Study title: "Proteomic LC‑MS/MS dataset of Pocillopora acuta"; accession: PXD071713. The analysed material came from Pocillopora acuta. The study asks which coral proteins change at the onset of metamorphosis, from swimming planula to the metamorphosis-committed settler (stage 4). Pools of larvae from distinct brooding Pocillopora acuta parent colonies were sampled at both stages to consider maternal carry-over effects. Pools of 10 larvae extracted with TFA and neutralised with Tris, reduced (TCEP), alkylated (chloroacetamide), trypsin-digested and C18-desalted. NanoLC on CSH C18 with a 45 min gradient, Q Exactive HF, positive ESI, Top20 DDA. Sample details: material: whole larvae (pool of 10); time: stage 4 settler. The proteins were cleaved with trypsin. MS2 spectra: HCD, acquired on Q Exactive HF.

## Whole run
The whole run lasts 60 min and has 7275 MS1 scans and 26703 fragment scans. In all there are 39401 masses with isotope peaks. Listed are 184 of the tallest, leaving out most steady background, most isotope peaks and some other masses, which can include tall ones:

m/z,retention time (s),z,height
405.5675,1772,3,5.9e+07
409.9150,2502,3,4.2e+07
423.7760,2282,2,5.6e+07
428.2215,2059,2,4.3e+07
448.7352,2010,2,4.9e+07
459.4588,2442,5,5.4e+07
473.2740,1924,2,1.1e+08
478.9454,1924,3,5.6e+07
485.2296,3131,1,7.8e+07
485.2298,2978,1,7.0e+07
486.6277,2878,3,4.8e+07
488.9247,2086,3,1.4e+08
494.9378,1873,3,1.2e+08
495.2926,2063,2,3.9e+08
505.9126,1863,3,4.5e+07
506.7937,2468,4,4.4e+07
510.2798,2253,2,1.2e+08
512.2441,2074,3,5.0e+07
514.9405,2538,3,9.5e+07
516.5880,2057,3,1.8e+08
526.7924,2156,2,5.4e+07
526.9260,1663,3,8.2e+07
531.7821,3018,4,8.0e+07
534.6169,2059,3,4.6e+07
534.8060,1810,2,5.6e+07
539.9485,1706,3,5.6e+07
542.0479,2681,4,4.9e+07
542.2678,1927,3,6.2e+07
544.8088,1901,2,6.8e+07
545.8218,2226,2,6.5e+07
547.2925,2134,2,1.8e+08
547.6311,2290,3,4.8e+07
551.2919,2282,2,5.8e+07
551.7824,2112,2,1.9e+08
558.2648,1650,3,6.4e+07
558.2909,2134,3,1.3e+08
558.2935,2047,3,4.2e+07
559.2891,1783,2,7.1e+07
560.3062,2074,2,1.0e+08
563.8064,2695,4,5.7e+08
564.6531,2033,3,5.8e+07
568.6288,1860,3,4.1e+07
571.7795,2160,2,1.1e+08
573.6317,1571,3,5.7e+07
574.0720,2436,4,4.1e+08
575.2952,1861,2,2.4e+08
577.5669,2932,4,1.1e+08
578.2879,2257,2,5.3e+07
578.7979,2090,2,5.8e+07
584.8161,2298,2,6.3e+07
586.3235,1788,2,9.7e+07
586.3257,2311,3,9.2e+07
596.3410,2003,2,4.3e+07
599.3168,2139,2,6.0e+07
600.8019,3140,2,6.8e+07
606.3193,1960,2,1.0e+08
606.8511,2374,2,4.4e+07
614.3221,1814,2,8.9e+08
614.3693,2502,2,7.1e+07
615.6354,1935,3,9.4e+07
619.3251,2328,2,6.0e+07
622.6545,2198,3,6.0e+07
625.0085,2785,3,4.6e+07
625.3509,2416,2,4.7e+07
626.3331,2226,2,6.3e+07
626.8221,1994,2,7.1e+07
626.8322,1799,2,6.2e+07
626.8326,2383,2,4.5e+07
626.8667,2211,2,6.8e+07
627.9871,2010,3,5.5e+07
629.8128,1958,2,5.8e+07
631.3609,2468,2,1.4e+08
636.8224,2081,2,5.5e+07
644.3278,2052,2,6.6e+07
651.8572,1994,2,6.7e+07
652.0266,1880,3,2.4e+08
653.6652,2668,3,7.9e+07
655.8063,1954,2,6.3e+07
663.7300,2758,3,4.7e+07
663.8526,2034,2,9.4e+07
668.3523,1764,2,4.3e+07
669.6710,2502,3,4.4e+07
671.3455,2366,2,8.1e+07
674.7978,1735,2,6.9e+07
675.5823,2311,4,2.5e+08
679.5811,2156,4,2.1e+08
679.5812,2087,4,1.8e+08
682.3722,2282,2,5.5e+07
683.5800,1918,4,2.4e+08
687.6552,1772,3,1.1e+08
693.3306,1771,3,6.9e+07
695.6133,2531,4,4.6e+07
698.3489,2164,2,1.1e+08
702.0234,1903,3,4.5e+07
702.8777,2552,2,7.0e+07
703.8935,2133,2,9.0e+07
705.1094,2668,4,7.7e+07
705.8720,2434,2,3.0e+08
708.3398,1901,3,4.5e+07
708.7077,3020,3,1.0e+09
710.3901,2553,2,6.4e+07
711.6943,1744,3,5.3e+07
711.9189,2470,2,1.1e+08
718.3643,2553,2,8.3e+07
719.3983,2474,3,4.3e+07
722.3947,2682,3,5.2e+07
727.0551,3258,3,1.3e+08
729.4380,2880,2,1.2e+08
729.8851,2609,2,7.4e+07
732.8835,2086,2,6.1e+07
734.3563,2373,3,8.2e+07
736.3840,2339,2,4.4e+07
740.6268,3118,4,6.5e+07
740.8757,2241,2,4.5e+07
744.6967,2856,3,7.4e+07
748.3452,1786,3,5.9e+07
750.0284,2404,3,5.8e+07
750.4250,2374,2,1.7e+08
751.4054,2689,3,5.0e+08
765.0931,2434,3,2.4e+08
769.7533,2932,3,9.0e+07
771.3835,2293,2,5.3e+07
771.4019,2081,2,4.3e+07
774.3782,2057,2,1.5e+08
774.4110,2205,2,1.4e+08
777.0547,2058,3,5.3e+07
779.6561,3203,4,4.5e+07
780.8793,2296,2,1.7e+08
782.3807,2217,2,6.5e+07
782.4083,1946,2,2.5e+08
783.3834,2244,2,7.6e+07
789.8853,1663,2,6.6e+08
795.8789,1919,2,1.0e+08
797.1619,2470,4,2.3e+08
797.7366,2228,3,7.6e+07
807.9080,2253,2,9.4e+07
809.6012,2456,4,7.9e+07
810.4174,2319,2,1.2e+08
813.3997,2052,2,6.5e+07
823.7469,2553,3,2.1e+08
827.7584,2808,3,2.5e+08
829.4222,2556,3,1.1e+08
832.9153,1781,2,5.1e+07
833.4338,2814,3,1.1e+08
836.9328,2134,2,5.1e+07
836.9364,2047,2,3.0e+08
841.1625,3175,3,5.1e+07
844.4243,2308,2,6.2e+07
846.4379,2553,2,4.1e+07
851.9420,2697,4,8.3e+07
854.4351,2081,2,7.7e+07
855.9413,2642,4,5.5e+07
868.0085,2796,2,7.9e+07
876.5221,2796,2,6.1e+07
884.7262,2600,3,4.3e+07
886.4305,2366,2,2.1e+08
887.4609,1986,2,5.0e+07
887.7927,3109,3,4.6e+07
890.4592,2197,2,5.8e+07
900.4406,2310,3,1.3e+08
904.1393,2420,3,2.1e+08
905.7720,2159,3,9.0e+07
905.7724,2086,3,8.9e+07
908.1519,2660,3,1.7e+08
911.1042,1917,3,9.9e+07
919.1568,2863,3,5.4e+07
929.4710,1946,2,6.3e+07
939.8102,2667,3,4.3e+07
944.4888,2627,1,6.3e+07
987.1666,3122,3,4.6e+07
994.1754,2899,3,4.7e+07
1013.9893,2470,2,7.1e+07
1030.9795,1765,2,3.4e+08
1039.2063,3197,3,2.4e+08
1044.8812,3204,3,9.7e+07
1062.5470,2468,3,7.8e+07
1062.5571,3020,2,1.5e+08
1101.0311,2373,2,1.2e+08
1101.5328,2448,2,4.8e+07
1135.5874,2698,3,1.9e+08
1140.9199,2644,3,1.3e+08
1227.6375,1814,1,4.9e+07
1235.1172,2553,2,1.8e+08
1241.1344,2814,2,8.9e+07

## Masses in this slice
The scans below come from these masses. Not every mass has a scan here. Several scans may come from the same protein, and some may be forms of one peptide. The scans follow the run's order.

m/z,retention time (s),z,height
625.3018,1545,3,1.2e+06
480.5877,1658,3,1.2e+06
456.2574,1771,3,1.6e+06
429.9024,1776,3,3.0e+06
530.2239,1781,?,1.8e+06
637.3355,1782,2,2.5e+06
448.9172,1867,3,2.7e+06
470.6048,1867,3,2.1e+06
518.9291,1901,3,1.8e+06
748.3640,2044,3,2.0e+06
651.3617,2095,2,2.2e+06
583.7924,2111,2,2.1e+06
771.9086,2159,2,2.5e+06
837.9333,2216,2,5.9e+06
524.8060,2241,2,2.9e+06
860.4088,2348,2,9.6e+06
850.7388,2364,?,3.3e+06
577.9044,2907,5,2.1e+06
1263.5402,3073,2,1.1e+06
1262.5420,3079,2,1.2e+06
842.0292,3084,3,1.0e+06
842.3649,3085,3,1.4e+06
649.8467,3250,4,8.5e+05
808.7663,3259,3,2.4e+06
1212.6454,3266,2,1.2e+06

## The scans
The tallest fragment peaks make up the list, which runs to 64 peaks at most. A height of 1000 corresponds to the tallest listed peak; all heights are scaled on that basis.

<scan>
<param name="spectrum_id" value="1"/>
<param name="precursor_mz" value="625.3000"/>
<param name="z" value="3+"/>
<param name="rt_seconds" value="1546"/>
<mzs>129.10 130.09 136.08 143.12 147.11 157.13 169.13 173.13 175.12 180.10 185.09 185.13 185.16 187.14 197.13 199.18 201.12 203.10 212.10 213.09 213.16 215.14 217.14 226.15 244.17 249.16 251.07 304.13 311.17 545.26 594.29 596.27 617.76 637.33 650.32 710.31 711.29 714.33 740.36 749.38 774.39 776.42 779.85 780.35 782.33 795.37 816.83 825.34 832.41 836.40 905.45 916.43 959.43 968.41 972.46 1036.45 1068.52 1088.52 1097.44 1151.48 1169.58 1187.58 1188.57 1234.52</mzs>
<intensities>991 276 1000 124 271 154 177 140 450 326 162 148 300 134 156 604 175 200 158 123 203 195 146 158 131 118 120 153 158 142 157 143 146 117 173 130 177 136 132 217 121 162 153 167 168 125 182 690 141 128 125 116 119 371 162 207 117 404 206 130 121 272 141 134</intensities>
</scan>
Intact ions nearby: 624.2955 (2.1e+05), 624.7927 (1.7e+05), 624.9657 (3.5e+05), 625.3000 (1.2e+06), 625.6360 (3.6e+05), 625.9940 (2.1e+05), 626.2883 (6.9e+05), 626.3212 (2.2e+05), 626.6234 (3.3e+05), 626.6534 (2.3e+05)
Peptide call: TTLMEETYETSKGEVR
Posterior probability: 99%
Protein: Uncharacterized protein (pdam_00001019, A0A3M6T656, Pocillopora damicornis)
Interpreted peaks: imm Y 136.08; y1 175.12; b2 203.10; y13++ 13C 780.35; b2-H2O 185.09; y7 776.42; y13++ 779.85; y12++ 714.33; y14++ 836.40; y8 905.45; y10 1169.58; y9 1068.52

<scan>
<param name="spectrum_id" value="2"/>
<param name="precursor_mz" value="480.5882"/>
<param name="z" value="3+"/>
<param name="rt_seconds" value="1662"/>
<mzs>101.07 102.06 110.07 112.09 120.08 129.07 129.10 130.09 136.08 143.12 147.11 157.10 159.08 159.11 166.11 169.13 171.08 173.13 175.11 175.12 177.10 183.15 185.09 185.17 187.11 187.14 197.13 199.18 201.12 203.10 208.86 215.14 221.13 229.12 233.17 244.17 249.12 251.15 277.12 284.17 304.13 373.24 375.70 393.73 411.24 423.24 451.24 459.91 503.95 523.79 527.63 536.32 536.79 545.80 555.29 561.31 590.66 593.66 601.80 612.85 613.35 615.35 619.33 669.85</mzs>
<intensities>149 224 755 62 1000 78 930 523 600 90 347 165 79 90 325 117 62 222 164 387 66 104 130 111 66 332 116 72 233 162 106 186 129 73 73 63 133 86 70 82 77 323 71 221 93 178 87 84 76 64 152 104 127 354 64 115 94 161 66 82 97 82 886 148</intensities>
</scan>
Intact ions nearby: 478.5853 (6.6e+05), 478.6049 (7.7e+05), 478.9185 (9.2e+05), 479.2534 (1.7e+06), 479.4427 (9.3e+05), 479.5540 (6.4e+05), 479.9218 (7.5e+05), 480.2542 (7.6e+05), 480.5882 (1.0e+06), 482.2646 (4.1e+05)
Peptide call: TTFETDITSLRR
Posterior probability: 99%
Protein: Uncharacterized protein (pdam_00001019, A0A3M6T656, Pocillopora damicornis)
Interpreted peaks: imm F 120.08; y10++ 619.33; y1 175.12; y9++ 545.80; y2++ 166.11; y6++ 373.24; imm E 102.06; a2 175.11; b2 203.10; y11++ 669.85; b2-H2O 185.09; y9-H2O++ 536.79; y5-NH3 615.35; imm R-NH3 112.09

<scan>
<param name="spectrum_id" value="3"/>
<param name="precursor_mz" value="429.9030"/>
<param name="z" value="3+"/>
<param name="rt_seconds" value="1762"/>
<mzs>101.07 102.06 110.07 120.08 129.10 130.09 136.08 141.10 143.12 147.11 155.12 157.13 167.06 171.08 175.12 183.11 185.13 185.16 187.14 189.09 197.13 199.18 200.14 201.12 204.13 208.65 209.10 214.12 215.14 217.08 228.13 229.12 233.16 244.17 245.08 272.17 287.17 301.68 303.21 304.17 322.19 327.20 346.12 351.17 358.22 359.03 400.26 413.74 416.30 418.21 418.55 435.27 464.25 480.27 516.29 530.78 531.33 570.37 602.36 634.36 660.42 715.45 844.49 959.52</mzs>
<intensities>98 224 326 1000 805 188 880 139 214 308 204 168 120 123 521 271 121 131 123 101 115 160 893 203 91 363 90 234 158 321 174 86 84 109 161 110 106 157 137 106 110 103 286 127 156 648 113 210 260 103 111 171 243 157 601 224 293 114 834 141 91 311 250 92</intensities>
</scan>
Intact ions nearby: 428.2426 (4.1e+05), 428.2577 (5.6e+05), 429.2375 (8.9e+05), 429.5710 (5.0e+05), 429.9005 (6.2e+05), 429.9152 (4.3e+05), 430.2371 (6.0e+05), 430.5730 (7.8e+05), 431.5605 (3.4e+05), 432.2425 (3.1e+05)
Peptide call: NLTDEIADLKR
Posterior probability: 99%
Protein: Uncharacterized protein (pdam_00001019, A0A3M6T656, Pocillopora damicornis)
Interpreted peaks: a2 200.14; y5 602.36; y1 175.12; y3++ 208.65; y6 715.45; y4 531.33; int. TDE 346.12; y3 416.30; y7 844.49; imm E 102.06; y9++ 530.78; y7-H2O++ 413.74; b2 228.13; y5++ 301.68; y8++ 480.27; y6++ 358.22; y2 303.21; y8 959.52

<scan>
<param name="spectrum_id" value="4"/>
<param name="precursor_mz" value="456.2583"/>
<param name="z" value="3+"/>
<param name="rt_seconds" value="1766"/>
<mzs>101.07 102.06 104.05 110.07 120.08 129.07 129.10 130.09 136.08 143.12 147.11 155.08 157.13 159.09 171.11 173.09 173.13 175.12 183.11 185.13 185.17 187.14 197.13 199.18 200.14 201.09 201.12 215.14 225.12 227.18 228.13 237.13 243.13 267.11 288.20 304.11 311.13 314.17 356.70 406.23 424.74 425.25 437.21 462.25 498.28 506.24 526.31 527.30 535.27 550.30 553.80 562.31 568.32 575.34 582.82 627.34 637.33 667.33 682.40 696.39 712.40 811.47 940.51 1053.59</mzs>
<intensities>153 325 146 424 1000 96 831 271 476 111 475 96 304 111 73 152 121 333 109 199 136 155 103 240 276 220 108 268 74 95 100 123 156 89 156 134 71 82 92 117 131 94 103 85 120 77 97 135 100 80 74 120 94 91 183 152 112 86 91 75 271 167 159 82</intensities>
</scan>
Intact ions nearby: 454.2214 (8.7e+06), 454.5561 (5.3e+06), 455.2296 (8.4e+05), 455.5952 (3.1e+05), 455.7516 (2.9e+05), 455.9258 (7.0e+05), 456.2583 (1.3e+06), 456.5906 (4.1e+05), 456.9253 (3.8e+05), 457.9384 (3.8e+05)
Peptide call: IAELEVHLESVK
Posterior probability: 99%
Protein: Uncharacterized protein (pdam_00001019, A0A3M6T656, Pocillopora damicornis)
Interpreted peaks: y1-H2O 129.10; y1 147.11; imm H 110.07; imm E 102.06; a2 157.13; y1-NH3 130.09; y6 712.40; b2 185.13; y10-H2O++ 582.82; y7 811.47; y8 940.51; y11++ 627.34; y9++ 527.30; y7++ 406.23; y6++ 356.70; y5 575.34; y4 462.25; b3 314.17; y9 1053.59

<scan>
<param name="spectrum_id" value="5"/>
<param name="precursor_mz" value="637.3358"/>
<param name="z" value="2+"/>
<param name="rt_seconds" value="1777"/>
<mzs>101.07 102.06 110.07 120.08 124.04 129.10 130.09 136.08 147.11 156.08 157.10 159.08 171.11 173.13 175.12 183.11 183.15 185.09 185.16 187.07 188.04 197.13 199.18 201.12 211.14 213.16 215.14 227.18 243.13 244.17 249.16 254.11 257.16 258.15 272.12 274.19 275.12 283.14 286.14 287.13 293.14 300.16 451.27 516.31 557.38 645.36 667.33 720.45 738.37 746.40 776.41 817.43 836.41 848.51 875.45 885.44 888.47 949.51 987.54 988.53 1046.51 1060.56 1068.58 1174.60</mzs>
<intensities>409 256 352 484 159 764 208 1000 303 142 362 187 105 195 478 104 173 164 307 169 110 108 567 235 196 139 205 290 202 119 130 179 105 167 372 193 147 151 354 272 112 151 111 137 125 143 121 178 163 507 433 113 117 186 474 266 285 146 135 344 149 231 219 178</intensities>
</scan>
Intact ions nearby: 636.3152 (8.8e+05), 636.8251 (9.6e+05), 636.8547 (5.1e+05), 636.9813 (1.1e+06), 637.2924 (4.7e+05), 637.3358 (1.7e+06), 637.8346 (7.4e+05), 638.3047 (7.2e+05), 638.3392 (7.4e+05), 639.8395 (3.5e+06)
Peptide call: VGELETELEVR
Posterior probability: 99%
Protein: Uncharacterized protein (pdam_00001019, A0A3M6T656, Pocillopora damicornis)
Interpreted peaks: a2 129.10; y6 746.40; y1 175.12; y7 875.45; b2 157.10; b3 286.14; y8 988.53; imm E 102.06; y2 274.19; y10 1174.60; a3 258.15; int. GEL 300.16; y5 645.36; y4 516.31; y2-NH3 257.16

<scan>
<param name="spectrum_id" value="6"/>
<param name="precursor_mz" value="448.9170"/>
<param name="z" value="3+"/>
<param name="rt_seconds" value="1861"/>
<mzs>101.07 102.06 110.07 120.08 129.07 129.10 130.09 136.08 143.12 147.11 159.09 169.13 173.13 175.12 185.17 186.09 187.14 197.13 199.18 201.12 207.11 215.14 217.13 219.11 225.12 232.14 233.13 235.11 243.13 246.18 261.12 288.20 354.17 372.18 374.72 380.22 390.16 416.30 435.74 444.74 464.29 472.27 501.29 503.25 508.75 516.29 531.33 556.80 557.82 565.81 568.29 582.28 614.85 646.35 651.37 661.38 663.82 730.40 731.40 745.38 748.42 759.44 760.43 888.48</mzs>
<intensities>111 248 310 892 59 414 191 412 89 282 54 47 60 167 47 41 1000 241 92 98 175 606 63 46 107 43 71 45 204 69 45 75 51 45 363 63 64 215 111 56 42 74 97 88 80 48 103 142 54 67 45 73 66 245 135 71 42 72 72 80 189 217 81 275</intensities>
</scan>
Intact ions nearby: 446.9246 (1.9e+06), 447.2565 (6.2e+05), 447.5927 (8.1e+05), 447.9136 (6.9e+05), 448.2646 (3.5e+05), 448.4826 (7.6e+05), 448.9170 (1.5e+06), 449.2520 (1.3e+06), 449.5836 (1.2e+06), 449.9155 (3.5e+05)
Peptide call: TLEIEIDDLRK
Posterior probability: 99%
Protein: Uncharacterized protein (pdam_00001019, A0A3M6T656, Pocillopora damicornis)
Interpreted peaks: a2 187.14; b2 215.14; y1-H2O 129.10; y1 147.11; y7 888.48; imm E 102.06; y5 646.35; b2-H2O 197.13; y6 759.44; y3 416.30; int. LE 243.13; y1-NH3 130.09; y9-H2O++ 556.80; y7-H2O++ 435.74; int. LE-H2O 225.12; y4 531.33; y8++ 501.29; y9++ 565.81; y6++ 380.22; y7++ 444.74; int. EIE-H2O 354.17; int. EIE 372.18

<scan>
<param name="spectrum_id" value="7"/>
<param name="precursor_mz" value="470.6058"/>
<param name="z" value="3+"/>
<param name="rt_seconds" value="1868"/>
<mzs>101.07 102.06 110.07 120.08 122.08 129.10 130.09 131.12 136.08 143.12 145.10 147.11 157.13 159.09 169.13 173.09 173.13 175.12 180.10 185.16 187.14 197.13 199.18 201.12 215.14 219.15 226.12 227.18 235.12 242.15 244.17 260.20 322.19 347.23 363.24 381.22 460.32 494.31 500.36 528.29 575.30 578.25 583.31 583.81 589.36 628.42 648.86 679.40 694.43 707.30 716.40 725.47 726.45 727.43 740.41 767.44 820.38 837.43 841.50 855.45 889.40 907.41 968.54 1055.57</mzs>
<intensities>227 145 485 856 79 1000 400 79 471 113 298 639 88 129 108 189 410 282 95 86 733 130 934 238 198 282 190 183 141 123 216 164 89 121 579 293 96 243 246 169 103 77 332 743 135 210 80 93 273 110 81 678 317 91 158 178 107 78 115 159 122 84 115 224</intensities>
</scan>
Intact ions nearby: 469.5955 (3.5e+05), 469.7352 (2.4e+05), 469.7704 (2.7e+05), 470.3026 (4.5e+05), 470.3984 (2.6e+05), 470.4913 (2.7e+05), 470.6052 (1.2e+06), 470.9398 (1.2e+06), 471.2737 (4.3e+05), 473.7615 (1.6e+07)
Peptide call: IIQSLEHELSLK
Posterior probability: 99%
Protein: Uncharacterized protein (pdam_00001019, A0A3M6T656, Pocillopora damicornis)
Interpreted peaks: y1-H2O 129.10; a2 199.18; y10-NH3++ 583.81; y1 147.11; imm H 110.07; y1-NH3 130.09; y10-H2O++ 583.31; imm Q 101.07; y9 1055.57; b2 227.18; y9++ 528.29; y2 260.20; y7 855.45; imm E 102.06; y5 589.36; y3 347.23; y8 968.54; y4 460.32; y11++ 648.86

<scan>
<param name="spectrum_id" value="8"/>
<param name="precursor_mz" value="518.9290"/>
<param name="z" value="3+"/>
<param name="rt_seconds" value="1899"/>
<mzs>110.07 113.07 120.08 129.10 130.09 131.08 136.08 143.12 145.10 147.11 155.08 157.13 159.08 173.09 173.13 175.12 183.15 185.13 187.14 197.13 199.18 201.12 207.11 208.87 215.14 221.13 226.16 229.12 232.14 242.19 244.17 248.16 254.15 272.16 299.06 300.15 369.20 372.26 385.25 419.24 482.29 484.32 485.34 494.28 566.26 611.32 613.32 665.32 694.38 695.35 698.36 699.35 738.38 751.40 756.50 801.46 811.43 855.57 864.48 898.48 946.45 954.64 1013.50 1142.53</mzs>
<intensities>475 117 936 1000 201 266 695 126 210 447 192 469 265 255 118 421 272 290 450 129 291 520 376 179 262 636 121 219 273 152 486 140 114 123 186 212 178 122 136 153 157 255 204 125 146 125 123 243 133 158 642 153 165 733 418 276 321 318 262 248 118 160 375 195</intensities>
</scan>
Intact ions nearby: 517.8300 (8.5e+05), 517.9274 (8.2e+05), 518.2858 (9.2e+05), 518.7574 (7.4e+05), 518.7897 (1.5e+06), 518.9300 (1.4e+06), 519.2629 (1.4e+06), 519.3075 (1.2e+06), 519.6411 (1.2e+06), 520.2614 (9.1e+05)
Peptide call: IADLEDSLSELHGR
Posterior probability: 99%
Protein: Uncharacterized protein (pdam_00001019, A0A3M6T656, Pocillopora damicornis)
Interpreted peaks: y6 698.36; imm H 110.07; a2 157.13; y1 175.12; y9 1013.50; y7 811.43; b2 185.13; y2 232.14; y8 898.48; b3 300.15; y10 1142.53; y3 369.20; y4 482.29; y5 611.32; a3 272.16

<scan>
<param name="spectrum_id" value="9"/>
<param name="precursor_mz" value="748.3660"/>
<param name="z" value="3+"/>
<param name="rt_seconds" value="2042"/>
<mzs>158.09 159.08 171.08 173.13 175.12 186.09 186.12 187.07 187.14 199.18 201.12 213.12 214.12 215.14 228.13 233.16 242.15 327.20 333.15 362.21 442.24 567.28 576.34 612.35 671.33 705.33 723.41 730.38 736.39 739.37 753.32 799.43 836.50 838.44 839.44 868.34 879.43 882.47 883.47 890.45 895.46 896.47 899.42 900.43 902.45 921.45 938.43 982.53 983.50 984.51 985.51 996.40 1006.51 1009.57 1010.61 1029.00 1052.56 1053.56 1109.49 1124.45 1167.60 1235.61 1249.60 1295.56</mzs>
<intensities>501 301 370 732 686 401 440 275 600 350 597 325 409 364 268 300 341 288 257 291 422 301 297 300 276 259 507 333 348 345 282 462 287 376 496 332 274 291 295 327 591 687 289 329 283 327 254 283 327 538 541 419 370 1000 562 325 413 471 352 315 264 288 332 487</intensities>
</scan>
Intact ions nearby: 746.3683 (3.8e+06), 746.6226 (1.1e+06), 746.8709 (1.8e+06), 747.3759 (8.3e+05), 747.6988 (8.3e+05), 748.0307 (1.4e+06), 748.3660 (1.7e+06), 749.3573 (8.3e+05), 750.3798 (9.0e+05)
Peptide call: NATDERDM[Oxidation]LQSELFTLQSK selected as M+1
Posterior probability: 70%
Protein: Uncharacterized protein (pdam_00001019, A0A3M6T656, Pocillopora damicornis), if the peptide is right
Interpreted peaks: y6 723.41; a2 158.09; y9 1052.56; b2 186.09; y17++ 1029.00; y5 576.34; y3 362.21; y7 836.50

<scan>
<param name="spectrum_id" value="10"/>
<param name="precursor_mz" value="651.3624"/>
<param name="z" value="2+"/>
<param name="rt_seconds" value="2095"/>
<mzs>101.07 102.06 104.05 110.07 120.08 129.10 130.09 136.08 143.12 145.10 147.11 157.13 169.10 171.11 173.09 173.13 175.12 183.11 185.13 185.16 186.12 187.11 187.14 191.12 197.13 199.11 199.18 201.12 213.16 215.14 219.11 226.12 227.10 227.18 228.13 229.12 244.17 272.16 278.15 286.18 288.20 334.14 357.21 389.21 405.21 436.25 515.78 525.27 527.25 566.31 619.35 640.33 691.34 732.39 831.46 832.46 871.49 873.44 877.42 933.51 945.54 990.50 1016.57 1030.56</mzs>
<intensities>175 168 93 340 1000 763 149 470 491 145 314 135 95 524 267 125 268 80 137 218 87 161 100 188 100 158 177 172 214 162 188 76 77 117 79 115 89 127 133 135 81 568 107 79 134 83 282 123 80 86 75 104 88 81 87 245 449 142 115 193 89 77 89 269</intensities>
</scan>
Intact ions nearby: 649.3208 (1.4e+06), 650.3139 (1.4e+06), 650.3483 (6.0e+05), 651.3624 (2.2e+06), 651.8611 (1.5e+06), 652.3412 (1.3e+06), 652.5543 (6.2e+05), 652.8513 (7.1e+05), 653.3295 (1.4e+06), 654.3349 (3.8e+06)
Peptide call: GITPTNVDLIMK
Posterior probability: 99%
Protein: RRM domain-containing protein (PMEA_00010281, A0AAU9VM22, Pocillopora meandrina)
Interpreted peaks: y1-H2O 129.10; b2 171.11; a2 143.12; y1 147.11; y9++ 515.78; y9 1030.56; y7 832.46; y8 933.51; y1-NH3 130.09; y2 278.15; b3 272.16; int. PTNVDL 640.33; imm M 104.05; a3 244.17; y10++ 566.31; int. PTNVD 527.25; y5 619.35
Probably co-isolated: TAIAIDTIINQK/2 at m/z 650.88, with b2 173.09; b3 286.18; b4 357.21; y3 389.21; y7 831.46

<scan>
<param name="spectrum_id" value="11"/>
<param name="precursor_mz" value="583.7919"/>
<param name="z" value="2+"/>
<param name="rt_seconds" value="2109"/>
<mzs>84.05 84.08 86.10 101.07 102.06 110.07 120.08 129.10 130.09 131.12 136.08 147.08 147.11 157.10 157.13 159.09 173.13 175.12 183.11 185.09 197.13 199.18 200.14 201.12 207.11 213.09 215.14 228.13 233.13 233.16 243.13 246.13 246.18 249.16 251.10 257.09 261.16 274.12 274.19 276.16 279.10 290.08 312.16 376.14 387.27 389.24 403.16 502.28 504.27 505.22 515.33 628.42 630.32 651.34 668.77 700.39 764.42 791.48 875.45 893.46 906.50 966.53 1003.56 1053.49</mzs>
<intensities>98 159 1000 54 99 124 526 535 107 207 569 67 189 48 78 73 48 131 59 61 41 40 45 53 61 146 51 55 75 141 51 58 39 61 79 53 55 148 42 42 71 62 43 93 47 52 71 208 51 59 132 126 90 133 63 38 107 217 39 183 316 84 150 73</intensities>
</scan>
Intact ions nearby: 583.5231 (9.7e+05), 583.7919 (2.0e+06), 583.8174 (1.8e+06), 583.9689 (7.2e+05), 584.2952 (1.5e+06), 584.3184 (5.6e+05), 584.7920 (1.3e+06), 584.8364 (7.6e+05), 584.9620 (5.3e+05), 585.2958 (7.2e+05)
Peptide call: LC[Carbamidomethyl]EIFDLEK
Posterior probability: 99%
Protein: DEK-C domain-containing protein (pdam_00012735, A0A3M6TTF5, Pocillopora damicornis)
Interpreted peaks: imm L/I 86.10; y1-H2O 129.10; imm F 120.08; y1 147.11; y7 893.46; imm K-NH3 84.08; b2 274.12; y5 651.34; y1-NH3 130.09; y6 764.42; imm E 102.06; imm E-H2O 84.05; y8 1053.49; b3 403.16; a2 246.13; y3 389.24; y4 504.27; y2 276.16; y7-H2O 875.45
Probably co-isolated: YPDYLQIVR/2 at m/z 583.81, with y1 175.12; y2 274.19; y3 387.27; y4 515.33; y5 628.42; y6 791.48; y7 906.50; y8 1003.56

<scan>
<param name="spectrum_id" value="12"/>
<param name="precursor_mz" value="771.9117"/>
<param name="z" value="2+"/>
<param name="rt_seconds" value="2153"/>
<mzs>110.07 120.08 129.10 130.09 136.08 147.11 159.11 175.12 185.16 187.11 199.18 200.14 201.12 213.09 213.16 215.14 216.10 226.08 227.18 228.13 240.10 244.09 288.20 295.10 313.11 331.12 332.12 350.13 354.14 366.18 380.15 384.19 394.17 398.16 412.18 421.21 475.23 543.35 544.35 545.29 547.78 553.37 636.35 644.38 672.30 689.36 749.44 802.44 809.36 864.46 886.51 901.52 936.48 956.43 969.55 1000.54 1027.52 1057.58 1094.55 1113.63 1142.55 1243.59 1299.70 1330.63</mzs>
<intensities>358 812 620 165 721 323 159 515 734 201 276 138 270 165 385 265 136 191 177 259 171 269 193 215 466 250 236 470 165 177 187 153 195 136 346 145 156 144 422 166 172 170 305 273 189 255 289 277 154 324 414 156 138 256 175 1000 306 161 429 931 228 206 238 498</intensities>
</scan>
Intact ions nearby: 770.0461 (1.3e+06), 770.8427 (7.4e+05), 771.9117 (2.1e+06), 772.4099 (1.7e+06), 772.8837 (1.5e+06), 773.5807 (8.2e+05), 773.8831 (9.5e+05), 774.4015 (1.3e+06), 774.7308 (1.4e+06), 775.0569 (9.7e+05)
Peptide call: ENSVLNIEVQELR
Posterior probability: 99%
Protein: Uncharacterized protein (pdam_00001019, A0A3M6T656, Pocillopora damicornis)
Interpreted peaks: y8 1000.54; y9 1113.63; y1 175.12; b3-H2O 313.11; y7 886.51; b4-H2O 412.18; y5 644.38; b2 244.09; b3 331.12; y2 288.20; b2-H2O 226.08; a2 216.10
Probably co-isolated: VLSTDYDLSFQVR/2 at m/z 771.89, with b2 213.16; y5 636.35; y6 749.44; y7 864.46; y8 1027.52; y9 1142.55; y10 1243.59; y11 1330.63

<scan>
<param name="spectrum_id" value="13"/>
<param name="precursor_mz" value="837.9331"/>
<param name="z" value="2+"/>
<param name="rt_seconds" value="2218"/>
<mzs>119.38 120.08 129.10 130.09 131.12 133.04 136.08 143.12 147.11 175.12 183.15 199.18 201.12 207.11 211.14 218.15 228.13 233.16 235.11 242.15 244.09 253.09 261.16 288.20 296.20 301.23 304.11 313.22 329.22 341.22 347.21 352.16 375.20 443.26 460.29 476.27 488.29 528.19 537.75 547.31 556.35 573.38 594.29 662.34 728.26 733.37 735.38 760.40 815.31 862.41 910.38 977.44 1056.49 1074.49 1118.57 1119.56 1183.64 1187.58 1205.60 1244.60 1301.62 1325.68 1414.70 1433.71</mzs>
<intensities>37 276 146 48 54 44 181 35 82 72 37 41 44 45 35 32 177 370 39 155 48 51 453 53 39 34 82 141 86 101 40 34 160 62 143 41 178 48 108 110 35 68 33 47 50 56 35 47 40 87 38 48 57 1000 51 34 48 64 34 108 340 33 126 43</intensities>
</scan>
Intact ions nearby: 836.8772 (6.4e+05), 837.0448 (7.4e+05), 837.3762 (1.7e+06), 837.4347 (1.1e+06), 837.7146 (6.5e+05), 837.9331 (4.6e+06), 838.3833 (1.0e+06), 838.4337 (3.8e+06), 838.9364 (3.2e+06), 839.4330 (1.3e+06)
Peptide call: IFIGGLPDEADAESIK
Posterior probability: 99%
Protein: RRM domain-containing protein (PMEA_00010281, A0AAU9VM22, Pocillopora meandrina)
Interpreted peaks: y10 1074.49; b2 261.16; a2 233.16; y13 1301.62; imm F 120.08; b5 488.29; int. IGG 228.13; int. FIGG 375.20; y1-H2O 129.10; a5 460.29; y14 1414.70; y5 547.31; y10++ 537.75; y12 1244.60; int. IGGL 341.22; y8 862.41; y3-H2O 329.22; y1 147.11; y11 1187.58; y10-H2O 1056.49; y7 733.37; y9 977.44; int. PDEAD 528.19; y1-NH3 130.09; y6 662.34; int. SI 201.12; y4 476.27; int. LP-CO 183.15; int. LP 211.14; y11++ 594.29

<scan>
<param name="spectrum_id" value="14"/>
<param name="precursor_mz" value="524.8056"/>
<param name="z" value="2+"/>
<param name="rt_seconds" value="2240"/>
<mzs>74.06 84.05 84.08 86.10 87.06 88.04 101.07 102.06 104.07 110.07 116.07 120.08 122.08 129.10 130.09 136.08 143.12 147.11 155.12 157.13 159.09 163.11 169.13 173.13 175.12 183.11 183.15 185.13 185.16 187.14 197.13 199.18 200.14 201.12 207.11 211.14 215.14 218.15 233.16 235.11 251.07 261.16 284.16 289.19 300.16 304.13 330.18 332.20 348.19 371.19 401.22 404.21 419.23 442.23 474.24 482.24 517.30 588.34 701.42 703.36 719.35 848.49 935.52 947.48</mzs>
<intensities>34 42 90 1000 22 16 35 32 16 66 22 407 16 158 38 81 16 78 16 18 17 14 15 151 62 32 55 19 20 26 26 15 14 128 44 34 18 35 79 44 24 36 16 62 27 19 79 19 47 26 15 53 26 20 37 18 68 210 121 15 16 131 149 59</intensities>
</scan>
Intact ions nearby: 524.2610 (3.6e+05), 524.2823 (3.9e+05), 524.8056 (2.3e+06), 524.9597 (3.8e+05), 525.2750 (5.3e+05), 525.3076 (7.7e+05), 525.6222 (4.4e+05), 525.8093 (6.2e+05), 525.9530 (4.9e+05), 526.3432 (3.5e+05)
Peptide call: ISFLALDAAK
Posterior probability: 99%
Protein: ATP synthase subunit (PMEA_00023055, A0AAU9XG43, Pocillopora meandrina)
Interpreted peaks: imm L/I 86.10; imm F 120.08; y6 588.34; y1-H2O 129.10; a2 173.13; y9 935.52; y8 848.49; b2 201.12; y7 701.42; imm K-NH3 84.08; b3-H2O 330.18; int. FL-CO 233.16; y1 147.11; y5 517.30; y3 289.19; y4 404.21; b3 348.19; int. SF-CO 207.11; int. SF 235.11; y1-NH3 130.09; int. FL 261.16; y2 218.15; b2-H2O 183.11; int. ALD 300.16; int. ALDA 371.19; int. SFLA 419.23; int. FLA 332.20; int. LA 185.13; int. LA-CO 157.13; imm D 88.04; y2-H2O 200.14

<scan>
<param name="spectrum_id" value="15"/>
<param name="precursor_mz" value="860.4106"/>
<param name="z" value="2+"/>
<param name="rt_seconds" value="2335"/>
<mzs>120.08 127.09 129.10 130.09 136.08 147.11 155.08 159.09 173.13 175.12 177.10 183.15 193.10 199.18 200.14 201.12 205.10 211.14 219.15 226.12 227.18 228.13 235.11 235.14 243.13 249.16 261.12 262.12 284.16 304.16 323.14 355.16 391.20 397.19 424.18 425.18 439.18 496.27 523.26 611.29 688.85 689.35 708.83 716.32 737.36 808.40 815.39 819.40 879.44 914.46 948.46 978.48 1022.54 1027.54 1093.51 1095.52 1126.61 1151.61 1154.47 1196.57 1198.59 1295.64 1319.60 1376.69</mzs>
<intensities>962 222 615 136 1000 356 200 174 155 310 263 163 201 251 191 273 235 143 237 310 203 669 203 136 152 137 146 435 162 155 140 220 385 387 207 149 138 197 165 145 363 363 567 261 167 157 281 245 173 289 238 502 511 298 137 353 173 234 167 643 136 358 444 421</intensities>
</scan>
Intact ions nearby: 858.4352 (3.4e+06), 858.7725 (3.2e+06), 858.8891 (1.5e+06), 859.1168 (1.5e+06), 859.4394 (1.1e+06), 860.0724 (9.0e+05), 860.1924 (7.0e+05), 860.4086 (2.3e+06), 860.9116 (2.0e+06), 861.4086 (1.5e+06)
Peptide call: GFGYVTFEDEESVLK
Posterior probability: 99%
Protein: RRM domain-containing protein (PMEA_00010281, A0AAU9VM22, Pocillopora meandrina)
Interpreted peaks: imm Y 136.08; imm F 120.08; y10 1196.57; y1-H2O 129.10; b3 262.12; a4 397.19; y11 1295.64; y1 147.11; y9 1095.52; a2 177.10; y8 948.46; b2 205.10; b4 425.18; y1-NH3 130.09

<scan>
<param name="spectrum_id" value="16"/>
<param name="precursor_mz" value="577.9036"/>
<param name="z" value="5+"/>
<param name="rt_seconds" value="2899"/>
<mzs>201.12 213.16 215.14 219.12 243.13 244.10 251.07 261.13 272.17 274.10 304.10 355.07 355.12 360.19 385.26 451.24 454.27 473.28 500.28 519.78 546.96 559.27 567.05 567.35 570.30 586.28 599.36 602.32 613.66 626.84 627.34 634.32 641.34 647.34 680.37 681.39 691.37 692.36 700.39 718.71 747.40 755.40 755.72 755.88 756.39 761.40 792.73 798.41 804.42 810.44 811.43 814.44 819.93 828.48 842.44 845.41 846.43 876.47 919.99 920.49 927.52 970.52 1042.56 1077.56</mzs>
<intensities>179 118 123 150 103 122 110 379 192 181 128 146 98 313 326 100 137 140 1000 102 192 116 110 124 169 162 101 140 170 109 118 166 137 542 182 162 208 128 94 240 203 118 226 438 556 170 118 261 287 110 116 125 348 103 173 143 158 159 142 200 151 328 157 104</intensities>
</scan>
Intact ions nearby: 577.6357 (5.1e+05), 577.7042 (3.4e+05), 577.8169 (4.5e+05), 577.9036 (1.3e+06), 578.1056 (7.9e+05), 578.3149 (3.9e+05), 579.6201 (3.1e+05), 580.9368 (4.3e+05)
Peptide call: IM[Oxidation]VLEQDVTSLKEEITHLLNDRDR selected as M+2
Posterior probability: 99%
Protein: Uncharacterized protein (pdam_00001019, A0A3M6T656, Pocillopora damicornis)
Interpreted peaks: y12++ 13C 756.39; y16+++ 647.34; y12++ 755.88; b2 261.13; y13++ 819.93; y16++ 970.52; b3 360.19; y20+++ 804.42; y18+++ 718.71; y11++ 691.37; y15++ 13C 920.49; y13+++ 546.96; y17+++ 680.37; int. VT 201.12; y15+++ 613.66; y19+++ 761.40; y9++ 570.30; y14++ 876.47; b7 845.41; y15++ 919.99; b5 602.32; b4 473.28; int. IT 215.14; y10++ 13C 627.34; int. VL 213.16; y10++ 626.84; y18++ 1077.56; int. LE 243.13; y8++ 519.78; y7++ 451.24

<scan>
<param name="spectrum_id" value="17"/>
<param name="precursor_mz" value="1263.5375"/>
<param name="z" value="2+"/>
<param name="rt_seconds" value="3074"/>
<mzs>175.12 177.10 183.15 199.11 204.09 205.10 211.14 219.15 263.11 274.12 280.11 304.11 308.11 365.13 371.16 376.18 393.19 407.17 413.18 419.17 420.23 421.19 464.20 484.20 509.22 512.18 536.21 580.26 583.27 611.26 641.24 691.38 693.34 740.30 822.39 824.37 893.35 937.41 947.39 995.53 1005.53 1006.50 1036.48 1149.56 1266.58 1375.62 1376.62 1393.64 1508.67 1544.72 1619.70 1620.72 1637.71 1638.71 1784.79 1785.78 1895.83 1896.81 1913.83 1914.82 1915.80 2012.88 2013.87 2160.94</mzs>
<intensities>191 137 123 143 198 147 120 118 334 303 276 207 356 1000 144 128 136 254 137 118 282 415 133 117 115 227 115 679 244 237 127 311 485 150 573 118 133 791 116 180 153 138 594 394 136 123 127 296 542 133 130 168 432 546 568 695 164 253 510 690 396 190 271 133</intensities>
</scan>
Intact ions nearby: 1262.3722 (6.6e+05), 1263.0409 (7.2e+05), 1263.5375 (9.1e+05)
Peptide call: GFC[Carbamidomethyl]FVEFEDEDIVDELC[Carbamidomethyl]C[Carbamidomethyl]IK selected as M+2
Posterior probability: 75%
Lower-ranked matches: GFC[Carbamidomethyl]FVEFEDEDIVDELC[Carbamidomethyl]C[Carbamidomethyl]LK selected as M+2, probability 20%
Mass alone cannot separate the I and L versions.
Protein: RRM domain-containing protein (PMEA_00010281, A0AAU9VM22, Pocillopora meandrina)
Interpreted peaks (best match): b3 365.13; y7 937.41; y14 13C 1785.78; y15 13C 1914.82; y4 580.26; y8 1036.48; y6 822.39; y14 1784.79; y13 13C 1638.71; y12 1508.67; y15 1913.83; y5 693.34; y13 1637.71; y9 1149.56; int. FC[Carbamidomethyl] 308.11; int. LC[Carbamidomethyl] 274.12; y11 1393.64; y3 420.23; int. FC[Carbamidomethyl]-CO 280.11; y16 13C 2013.87; int. C[Carbamidomethyl]FV 407.17; y15-NH3 1896.81; a5 583.27; b5 611.26; y16 2012.88; y13-H2O 13C 1620.72; y15-H2O 1895.83; b6 740.30; b2 205.10; a2 177.10; y13-H2O 1619.70; y11-NH3 1376.62; y11-H2O 1375.62; int. C[Carbamidomethyl]FVE 536.21

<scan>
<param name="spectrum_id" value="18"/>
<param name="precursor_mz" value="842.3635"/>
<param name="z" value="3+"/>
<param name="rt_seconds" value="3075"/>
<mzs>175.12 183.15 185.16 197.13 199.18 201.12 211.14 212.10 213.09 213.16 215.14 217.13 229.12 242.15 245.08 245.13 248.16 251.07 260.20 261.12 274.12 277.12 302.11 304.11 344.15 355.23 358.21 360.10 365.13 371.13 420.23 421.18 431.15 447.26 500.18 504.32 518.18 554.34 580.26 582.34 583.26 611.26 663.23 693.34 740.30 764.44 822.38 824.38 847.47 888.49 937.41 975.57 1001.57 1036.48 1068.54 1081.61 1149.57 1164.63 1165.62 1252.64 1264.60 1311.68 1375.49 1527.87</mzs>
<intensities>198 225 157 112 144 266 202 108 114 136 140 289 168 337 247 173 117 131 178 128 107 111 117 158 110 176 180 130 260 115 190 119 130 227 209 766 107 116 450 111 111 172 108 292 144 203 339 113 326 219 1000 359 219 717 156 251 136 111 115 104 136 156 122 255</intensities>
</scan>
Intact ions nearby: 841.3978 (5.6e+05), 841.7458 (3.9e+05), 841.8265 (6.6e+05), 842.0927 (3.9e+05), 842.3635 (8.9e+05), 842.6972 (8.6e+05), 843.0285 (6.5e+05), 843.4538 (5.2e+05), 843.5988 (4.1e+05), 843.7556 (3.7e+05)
Peptide call: GFC[Carbamidomethyl]FVEFEDEDIVDELC[Carbamidomethyl]C[Carbamidomethyl]IK selected as M+1
Posterior probability: 75%
Lower-ranked matches: GFC[Carbamidomethyl]FVEFEDEDIVDELC[Carbamidomethyl]C[Carbamidomethyl]LK selected as M+1, probability 20%
Mass alone cannot separate the I and L versions.
Protein: RRM domain-containing protein (PMEA_00010281, A0AAU9VM22, Pocillopora meandrina)
Interpreted peaks (best match): y7 937.41; y8 1036.48; y4 580.26; y6 822.38; y5 693.34; b3 365.13; y3 420.23; y2 260.20; b5 611.26; b6 740.30; y9 1149.57; int. DED 360.10; int. VDE 344.15

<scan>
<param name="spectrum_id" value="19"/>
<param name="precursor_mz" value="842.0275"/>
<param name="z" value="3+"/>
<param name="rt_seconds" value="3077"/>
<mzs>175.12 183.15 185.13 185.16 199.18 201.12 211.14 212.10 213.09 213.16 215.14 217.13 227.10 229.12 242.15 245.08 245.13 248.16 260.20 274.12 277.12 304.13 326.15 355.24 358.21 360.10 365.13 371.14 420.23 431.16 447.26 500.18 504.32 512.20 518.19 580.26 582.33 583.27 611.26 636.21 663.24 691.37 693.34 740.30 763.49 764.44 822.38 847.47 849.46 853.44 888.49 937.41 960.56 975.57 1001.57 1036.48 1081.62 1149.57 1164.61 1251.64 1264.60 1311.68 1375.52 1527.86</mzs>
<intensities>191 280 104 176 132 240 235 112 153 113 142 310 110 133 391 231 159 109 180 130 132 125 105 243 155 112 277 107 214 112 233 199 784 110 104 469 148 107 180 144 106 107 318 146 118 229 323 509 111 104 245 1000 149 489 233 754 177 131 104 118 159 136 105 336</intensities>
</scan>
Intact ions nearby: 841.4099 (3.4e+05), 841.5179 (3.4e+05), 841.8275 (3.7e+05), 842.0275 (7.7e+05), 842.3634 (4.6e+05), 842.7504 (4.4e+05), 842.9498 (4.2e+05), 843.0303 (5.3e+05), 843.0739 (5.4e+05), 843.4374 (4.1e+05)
Peptide call: GFC[Carbamidomethyl]FVEFEDEDIVDELC[Carbamidomethyl]C[Carbamidomethyl]IK
Posterior probability: 70%
Lower-ranked matches: GFC[Carbamidomethyl]FVEFEDEDIVDELC[Carbamidomethyl]C[Carbamidomethyl]LK, probability 25%
Mass alone cannot separate the I and L versions.
Protein: RRM domain-containing protein (PMEA_00010281, A0AAU9VM22, Pocillopora meandrina)
Interpreted peaks (best match): y7 937.41; y8 1036.48; y4 580.26; y6 822.38; y5 693.34; b3 365.13; y3 420.23; y2 260.20; b5 611.26; y10 1264.60; b6 740.30; y9 1149.57; int. DED 360.10; b4 512.20; a5 583.27; b11 1375.52; int. DELC[Carbamidomethyl] 518.19

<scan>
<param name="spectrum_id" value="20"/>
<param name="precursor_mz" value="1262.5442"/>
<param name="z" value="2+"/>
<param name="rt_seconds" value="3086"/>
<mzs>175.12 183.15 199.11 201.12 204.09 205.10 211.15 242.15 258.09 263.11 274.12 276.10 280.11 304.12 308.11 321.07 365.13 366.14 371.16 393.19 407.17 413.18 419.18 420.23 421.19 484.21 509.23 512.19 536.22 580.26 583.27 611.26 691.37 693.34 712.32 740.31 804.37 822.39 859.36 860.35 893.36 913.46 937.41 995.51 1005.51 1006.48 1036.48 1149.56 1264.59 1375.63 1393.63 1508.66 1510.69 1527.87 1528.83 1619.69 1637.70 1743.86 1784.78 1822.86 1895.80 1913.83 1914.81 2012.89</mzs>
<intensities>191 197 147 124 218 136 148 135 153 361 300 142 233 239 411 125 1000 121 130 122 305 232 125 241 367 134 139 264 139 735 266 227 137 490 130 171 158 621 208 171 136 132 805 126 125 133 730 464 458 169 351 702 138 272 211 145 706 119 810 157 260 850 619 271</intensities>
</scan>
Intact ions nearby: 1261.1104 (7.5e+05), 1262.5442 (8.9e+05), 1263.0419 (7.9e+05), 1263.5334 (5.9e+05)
Peptide call: GFC[Carbamidomethyl]FVEFEDEDIVDELC[Carbamidomethyl]C[Carbamidomethyl]IK
Posterior probability: 70%
Lower-ranked matches: GFC[Carbamidomethyl]FVEFEDEDIVDELC[Carbamidomethyl]C[Carbamidomethyl]LK, probability 25%
Mass alone cannot separate the I and L versions.
Protein: RRM domain-containing protein (PMEA_00010281, A0AAU9VM22, Pocillopora meandrina)
Interpreted peaks (best match): b3 365.13; y15 1913.83; y14 1784.78; y7 937.41; y4 580.26; y8 1036.48; y13 1637.70; y12 1508.66; y6 822.39; y5 693.34; y9 1149.56; y10 1264.59; int. FC[Carbamidomethyl] 308.11; y11 1393.63; int. C[Carbamidomethyl]FV 407.17; y16 2012.89; a5 583.27; y15-H2O 1895.80; y3 420.23; int. FC[Carbamidomethyl]-CO 280.11; b5 611.26; b6 740.31; y11-H2O 1375.63; y6-H2O 804.37; y13-H2O 1619.69; b2 205.10; int. C[Carbamidomethyl]C[Carbamidomethyl] 321.07

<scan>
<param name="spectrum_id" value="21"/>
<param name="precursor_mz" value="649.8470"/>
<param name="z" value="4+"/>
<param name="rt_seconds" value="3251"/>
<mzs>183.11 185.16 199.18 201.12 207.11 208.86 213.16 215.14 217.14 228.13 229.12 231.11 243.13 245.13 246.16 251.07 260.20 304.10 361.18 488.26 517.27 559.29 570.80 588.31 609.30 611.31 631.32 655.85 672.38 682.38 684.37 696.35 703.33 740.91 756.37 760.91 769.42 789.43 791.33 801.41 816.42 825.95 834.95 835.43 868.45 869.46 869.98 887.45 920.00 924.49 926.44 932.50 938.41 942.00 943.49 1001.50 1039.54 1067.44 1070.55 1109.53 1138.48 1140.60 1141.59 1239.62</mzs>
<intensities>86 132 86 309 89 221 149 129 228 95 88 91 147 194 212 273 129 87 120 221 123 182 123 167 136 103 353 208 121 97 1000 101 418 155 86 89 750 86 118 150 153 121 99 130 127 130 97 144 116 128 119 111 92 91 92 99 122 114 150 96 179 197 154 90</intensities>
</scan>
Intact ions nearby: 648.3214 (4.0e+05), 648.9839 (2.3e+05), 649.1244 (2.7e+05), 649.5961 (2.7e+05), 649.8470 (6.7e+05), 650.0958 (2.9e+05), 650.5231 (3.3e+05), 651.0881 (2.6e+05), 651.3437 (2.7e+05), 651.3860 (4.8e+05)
Peptide call: IMVLEQDVTSLKEEITHLLNDR
Posterior probability: 90%
Protein: Uncharacterized protein (pdam_00001019, A0A3M6T656, Pocillopora damicornis)
Interpreted peaks: y11++ 684.37; a2 217.14; b2 245.13; y12++ 740.91; y18++ 1070.55; y7 13C 869.46; y7 868.45; y4 517.27; y14-H2O++ 825.95; y10-H2O++ 611.31; y14++ 834.95; y16++ 942.00; y10 1239.62

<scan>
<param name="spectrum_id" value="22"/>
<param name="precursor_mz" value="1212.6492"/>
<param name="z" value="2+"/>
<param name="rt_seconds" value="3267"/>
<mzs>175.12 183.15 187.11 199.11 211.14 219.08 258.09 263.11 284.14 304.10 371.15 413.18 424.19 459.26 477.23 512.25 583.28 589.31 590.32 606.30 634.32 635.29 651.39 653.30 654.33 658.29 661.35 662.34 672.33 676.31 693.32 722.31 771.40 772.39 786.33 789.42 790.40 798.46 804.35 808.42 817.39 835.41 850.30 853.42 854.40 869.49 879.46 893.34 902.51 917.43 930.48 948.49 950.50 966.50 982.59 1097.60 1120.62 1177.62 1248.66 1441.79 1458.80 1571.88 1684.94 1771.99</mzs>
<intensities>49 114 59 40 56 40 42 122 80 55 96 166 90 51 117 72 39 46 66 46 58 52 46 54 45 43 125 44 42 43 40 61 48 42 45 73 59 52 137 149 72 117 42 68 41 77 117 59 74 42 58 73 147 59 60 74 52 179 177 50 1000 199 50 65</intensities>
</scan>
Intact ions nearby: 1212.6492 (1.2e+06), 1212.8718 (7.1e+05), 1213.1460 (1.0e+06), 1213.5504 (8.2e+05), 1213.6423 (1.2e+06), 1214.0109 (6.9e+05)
Peptide call: YLM[Oxidation]AGTSLLPIAGGIAAFAIDQSK
Posterior probability: 99%
Protein: DUF1772 domain-containing protein (pdam_00003888, A0A3M6U618, Pocillopora damicornis)
Interpreted peaks: y15 1458.80; y16 1571.88; y12 1177.62; y13 1248.66; y7 808.42; y9 950.50; y6 661.35; y8 879.46; b8-H2O 835.41; y4 477.23; int. LP-CO 183.15; b3 424.19; b8-CH4SO 789.42; b9-H2O 948.49; b8 853.42; y5 590.32; y18 1771.99; b7-H2O 722.31; y7-H2O 790.40; b9 966.50; int. LP 211.14; b6 653.30; b6-H2O 635.29; y15-NH3 1441.79; y12++ 589.31; int. M[Oxidation]A 219.08

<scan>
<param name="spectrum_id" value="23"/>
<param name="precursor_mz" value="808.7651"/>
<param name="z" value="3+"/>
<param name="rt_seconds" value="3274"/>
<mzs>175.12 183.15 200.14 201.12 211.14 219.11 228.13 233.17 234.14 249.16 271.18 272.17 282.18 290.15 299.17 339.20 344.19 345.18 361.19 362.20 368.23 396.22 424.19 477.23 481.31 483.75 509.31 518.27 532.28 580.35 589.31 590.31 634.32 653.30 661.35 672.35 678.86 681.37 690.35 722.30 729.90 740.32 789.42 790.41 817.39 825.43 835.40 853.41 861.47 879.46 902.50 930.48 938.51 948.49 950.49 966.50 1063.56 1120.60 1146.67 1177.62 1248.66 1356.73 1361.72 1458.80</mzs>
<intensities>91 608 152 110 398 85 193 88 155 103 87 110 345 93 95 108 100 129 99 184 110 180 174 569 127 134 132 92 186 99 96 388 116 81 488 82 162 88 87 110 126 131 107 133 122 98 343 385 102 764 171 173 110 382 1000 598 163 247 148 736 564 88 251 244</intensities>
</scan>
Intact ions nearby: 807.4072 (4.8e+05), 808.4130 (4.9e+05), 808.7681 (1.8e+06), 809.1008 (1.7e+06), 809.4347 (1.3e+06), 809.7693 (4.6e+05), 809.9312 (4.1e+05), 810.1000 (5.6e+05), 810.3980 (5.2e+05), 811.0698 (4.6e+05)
The same neutral mass as scan 22, at another charge and at about the same time. Shared peaks include scan 22's y5, y6, y8, y9, y12, y12++, y13 and y15.
Peptide call: YLM[Oxidation]AGTSLLPIAGGIAAFAIDQSK
Posterior probability: 99%
Protein: DUF1772 domain-containing protein (pdam_00003888, A0A3M6U618, Pocillopora damicornis)
Interpreted peaks: y9 950.49; y8 879.46; y12 1177.62; int. LP-CO 183.15; b9 966.50; y4 477.23; y13 1248.66; y6 661.35; int. LP 211.14; y5 590.31; b8 853.41; b9-H2O 948.49; int. PIA 282.18; b8-H2O 835.40; b14 1361.72; y11 1120.60; y15 1458.80; int. GGI 228.13; y3 362.20; int. PIAGG 396.22; b3 424.19; b9-CH4SO 902.50; y2 234.14; y7-H2O 790.41; int. PIAGGI 509.31; b7 740.32; y3-NH3 345.18; y15++ 729.90; int. SL 201.12; int. PIAG 339.20; b8-CH4SO 789.42; a2 249.16; y3-H2O 344.19; int. AAFA 361.19; y12++ 589.31; int. IAGG 299.17; int. AAF 290.15; y14++ 681.37; int. AF 219.11; b6 653.30

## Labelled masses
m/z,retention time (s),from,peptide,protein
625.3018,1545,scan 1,TTLMEETYETSKGEVR,Uncharacterized protein (A0A3M6T656)
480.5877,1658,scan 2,TTFETDITSLRR,Uncharacterized protein (A0A3M6T656)
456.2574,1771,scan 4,IAELEVHLESVK,Uncharacterized protein (A0A3M6T656)
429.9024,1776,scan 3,NLTDEIADLKR,Uncharacterized protein (A0A3M6T656)
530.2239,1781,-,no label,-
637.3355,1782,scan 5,VGELETELEVR,Uncharacterized protein (A0A3M6T656)
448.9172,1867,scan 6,TLEIEIDDLRK,Uncharacterized protein (A0A3M6T656)
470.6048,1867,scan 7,IIQSLEHELSLK,Uncharacterized protein (A0A3M6T656)
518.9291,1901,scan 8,IADLEDSLSELHGR,Uncharacterized protein (A0A3M6T656)
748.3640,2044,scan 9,NATDERDM[Oxidation]LQSELFTLQSK selected as M+1 (uncertain),"Uncharacterized protein (A0A3M6T656), if the peptide is right"
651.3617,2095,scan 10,GITPTNVDLIMK,RRM domain-containing protein (A0AAU9VM22)
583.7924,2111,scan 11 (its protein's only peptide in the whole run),LC[Carbamidomethyl]EIFDLEK,DEK-C domain-containing protein (A0A3M6TTF5) (rests on one peptide)
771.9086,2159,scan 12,ENSVLNIEVQELR,Uncharacterized protein (A0A3M6T656)
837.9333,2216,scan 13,IFIGGLPDEADAESIK,RRM domain-containing protein (A0AAU9VM22)
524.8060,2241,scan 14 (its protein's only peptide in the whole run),ISFLALDAAK,ATP synthase subunit (A0AAU9XG43) (rests on one peptide)
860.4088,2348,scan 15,GFGYVTFEDEESVLK,RRM domain-containing protein (A0AAU9VM22)
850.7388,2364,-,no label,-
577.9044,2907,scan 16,IM[Oxidation]VLEQDVTSLKEEITHLLNDRDR selected as M+2,Uncharacterized protein (A0A3M6T656)
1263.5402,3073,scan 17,GFC[Carbamidomethyl]FVEFEDEDIVDELC[Carbamidomethyl]C[Carbamidomethyl]IK selected as M+2 (I or L uncertain),RRM domain-containing protein (A0AAU9VM22)
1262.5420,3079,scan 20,GFC[Carbamidomethyl]FVEFEDEDIVDELC[Carbamidomethyl]C[Carbamidomethyl]IK (I or L uncertain),RRM domain-containing protein (A0AAU9VM22)
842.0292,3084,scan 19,GFC[Carbamidomethyl]FVEFEDEDIVDELC[Carbamidomethyl]C[Carbamidomethyl]IK (I or L uncertain),RRM domain-containing protein (A0AAU9VM22)
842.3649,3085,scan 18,GFC[Carbamidomethyl]FVEFEDEDIVDELC[Carbamidomethyl]C[Carbamidomethyl]IK selected as M+1 (I or L uncertain),RRM domain-containing protein (A0AAU9VM22)
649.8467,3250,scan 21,IMVLEQDVTSLKEEITHLLNDR,Uncharacterized protein (A0A3M6T656)
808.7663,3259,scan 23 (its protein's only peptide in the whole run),YLM[Oxidation]AGTSLLPIAGGIAAFAIDQSK,DUF1772 domain-containing protein (A0A3M6U618) (rests on one peptide)
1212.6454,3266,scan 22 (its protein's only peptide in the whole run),YLM[Oxidation]AGTSLLPIAGGIAAFAIDQSK,DUF1772 domain-containing protein (A0A3M6U618) (rests on one peptide)

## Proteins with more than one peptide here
- Scans 1, 2, 3, 4, 5, 6, 7, 8, 12, 16 and 21: 11 peptides of Uncharacterized protein (pdam_00001019, A0A3M6T656, Pocillopora damicornis). These scans cover residues 424-434, 701-713, 1166-1176, 1528-1538, 1568-1583, 1638-1661, 2103-2114, 2118-2131, 2635-2646 and 3371-3382 of its 3732 residues. Scan 9 may belong here too.
- Scans 10, 13, 15, 17, 18, 19 and 20: 4 peptides of RRM domain-containing protein (PMEA_00010281, A0AAU9VM22, Pocillopora meandrina). These scans cover residues 53-67, 107-122, 131-142 and 151-170 of its 342 residues.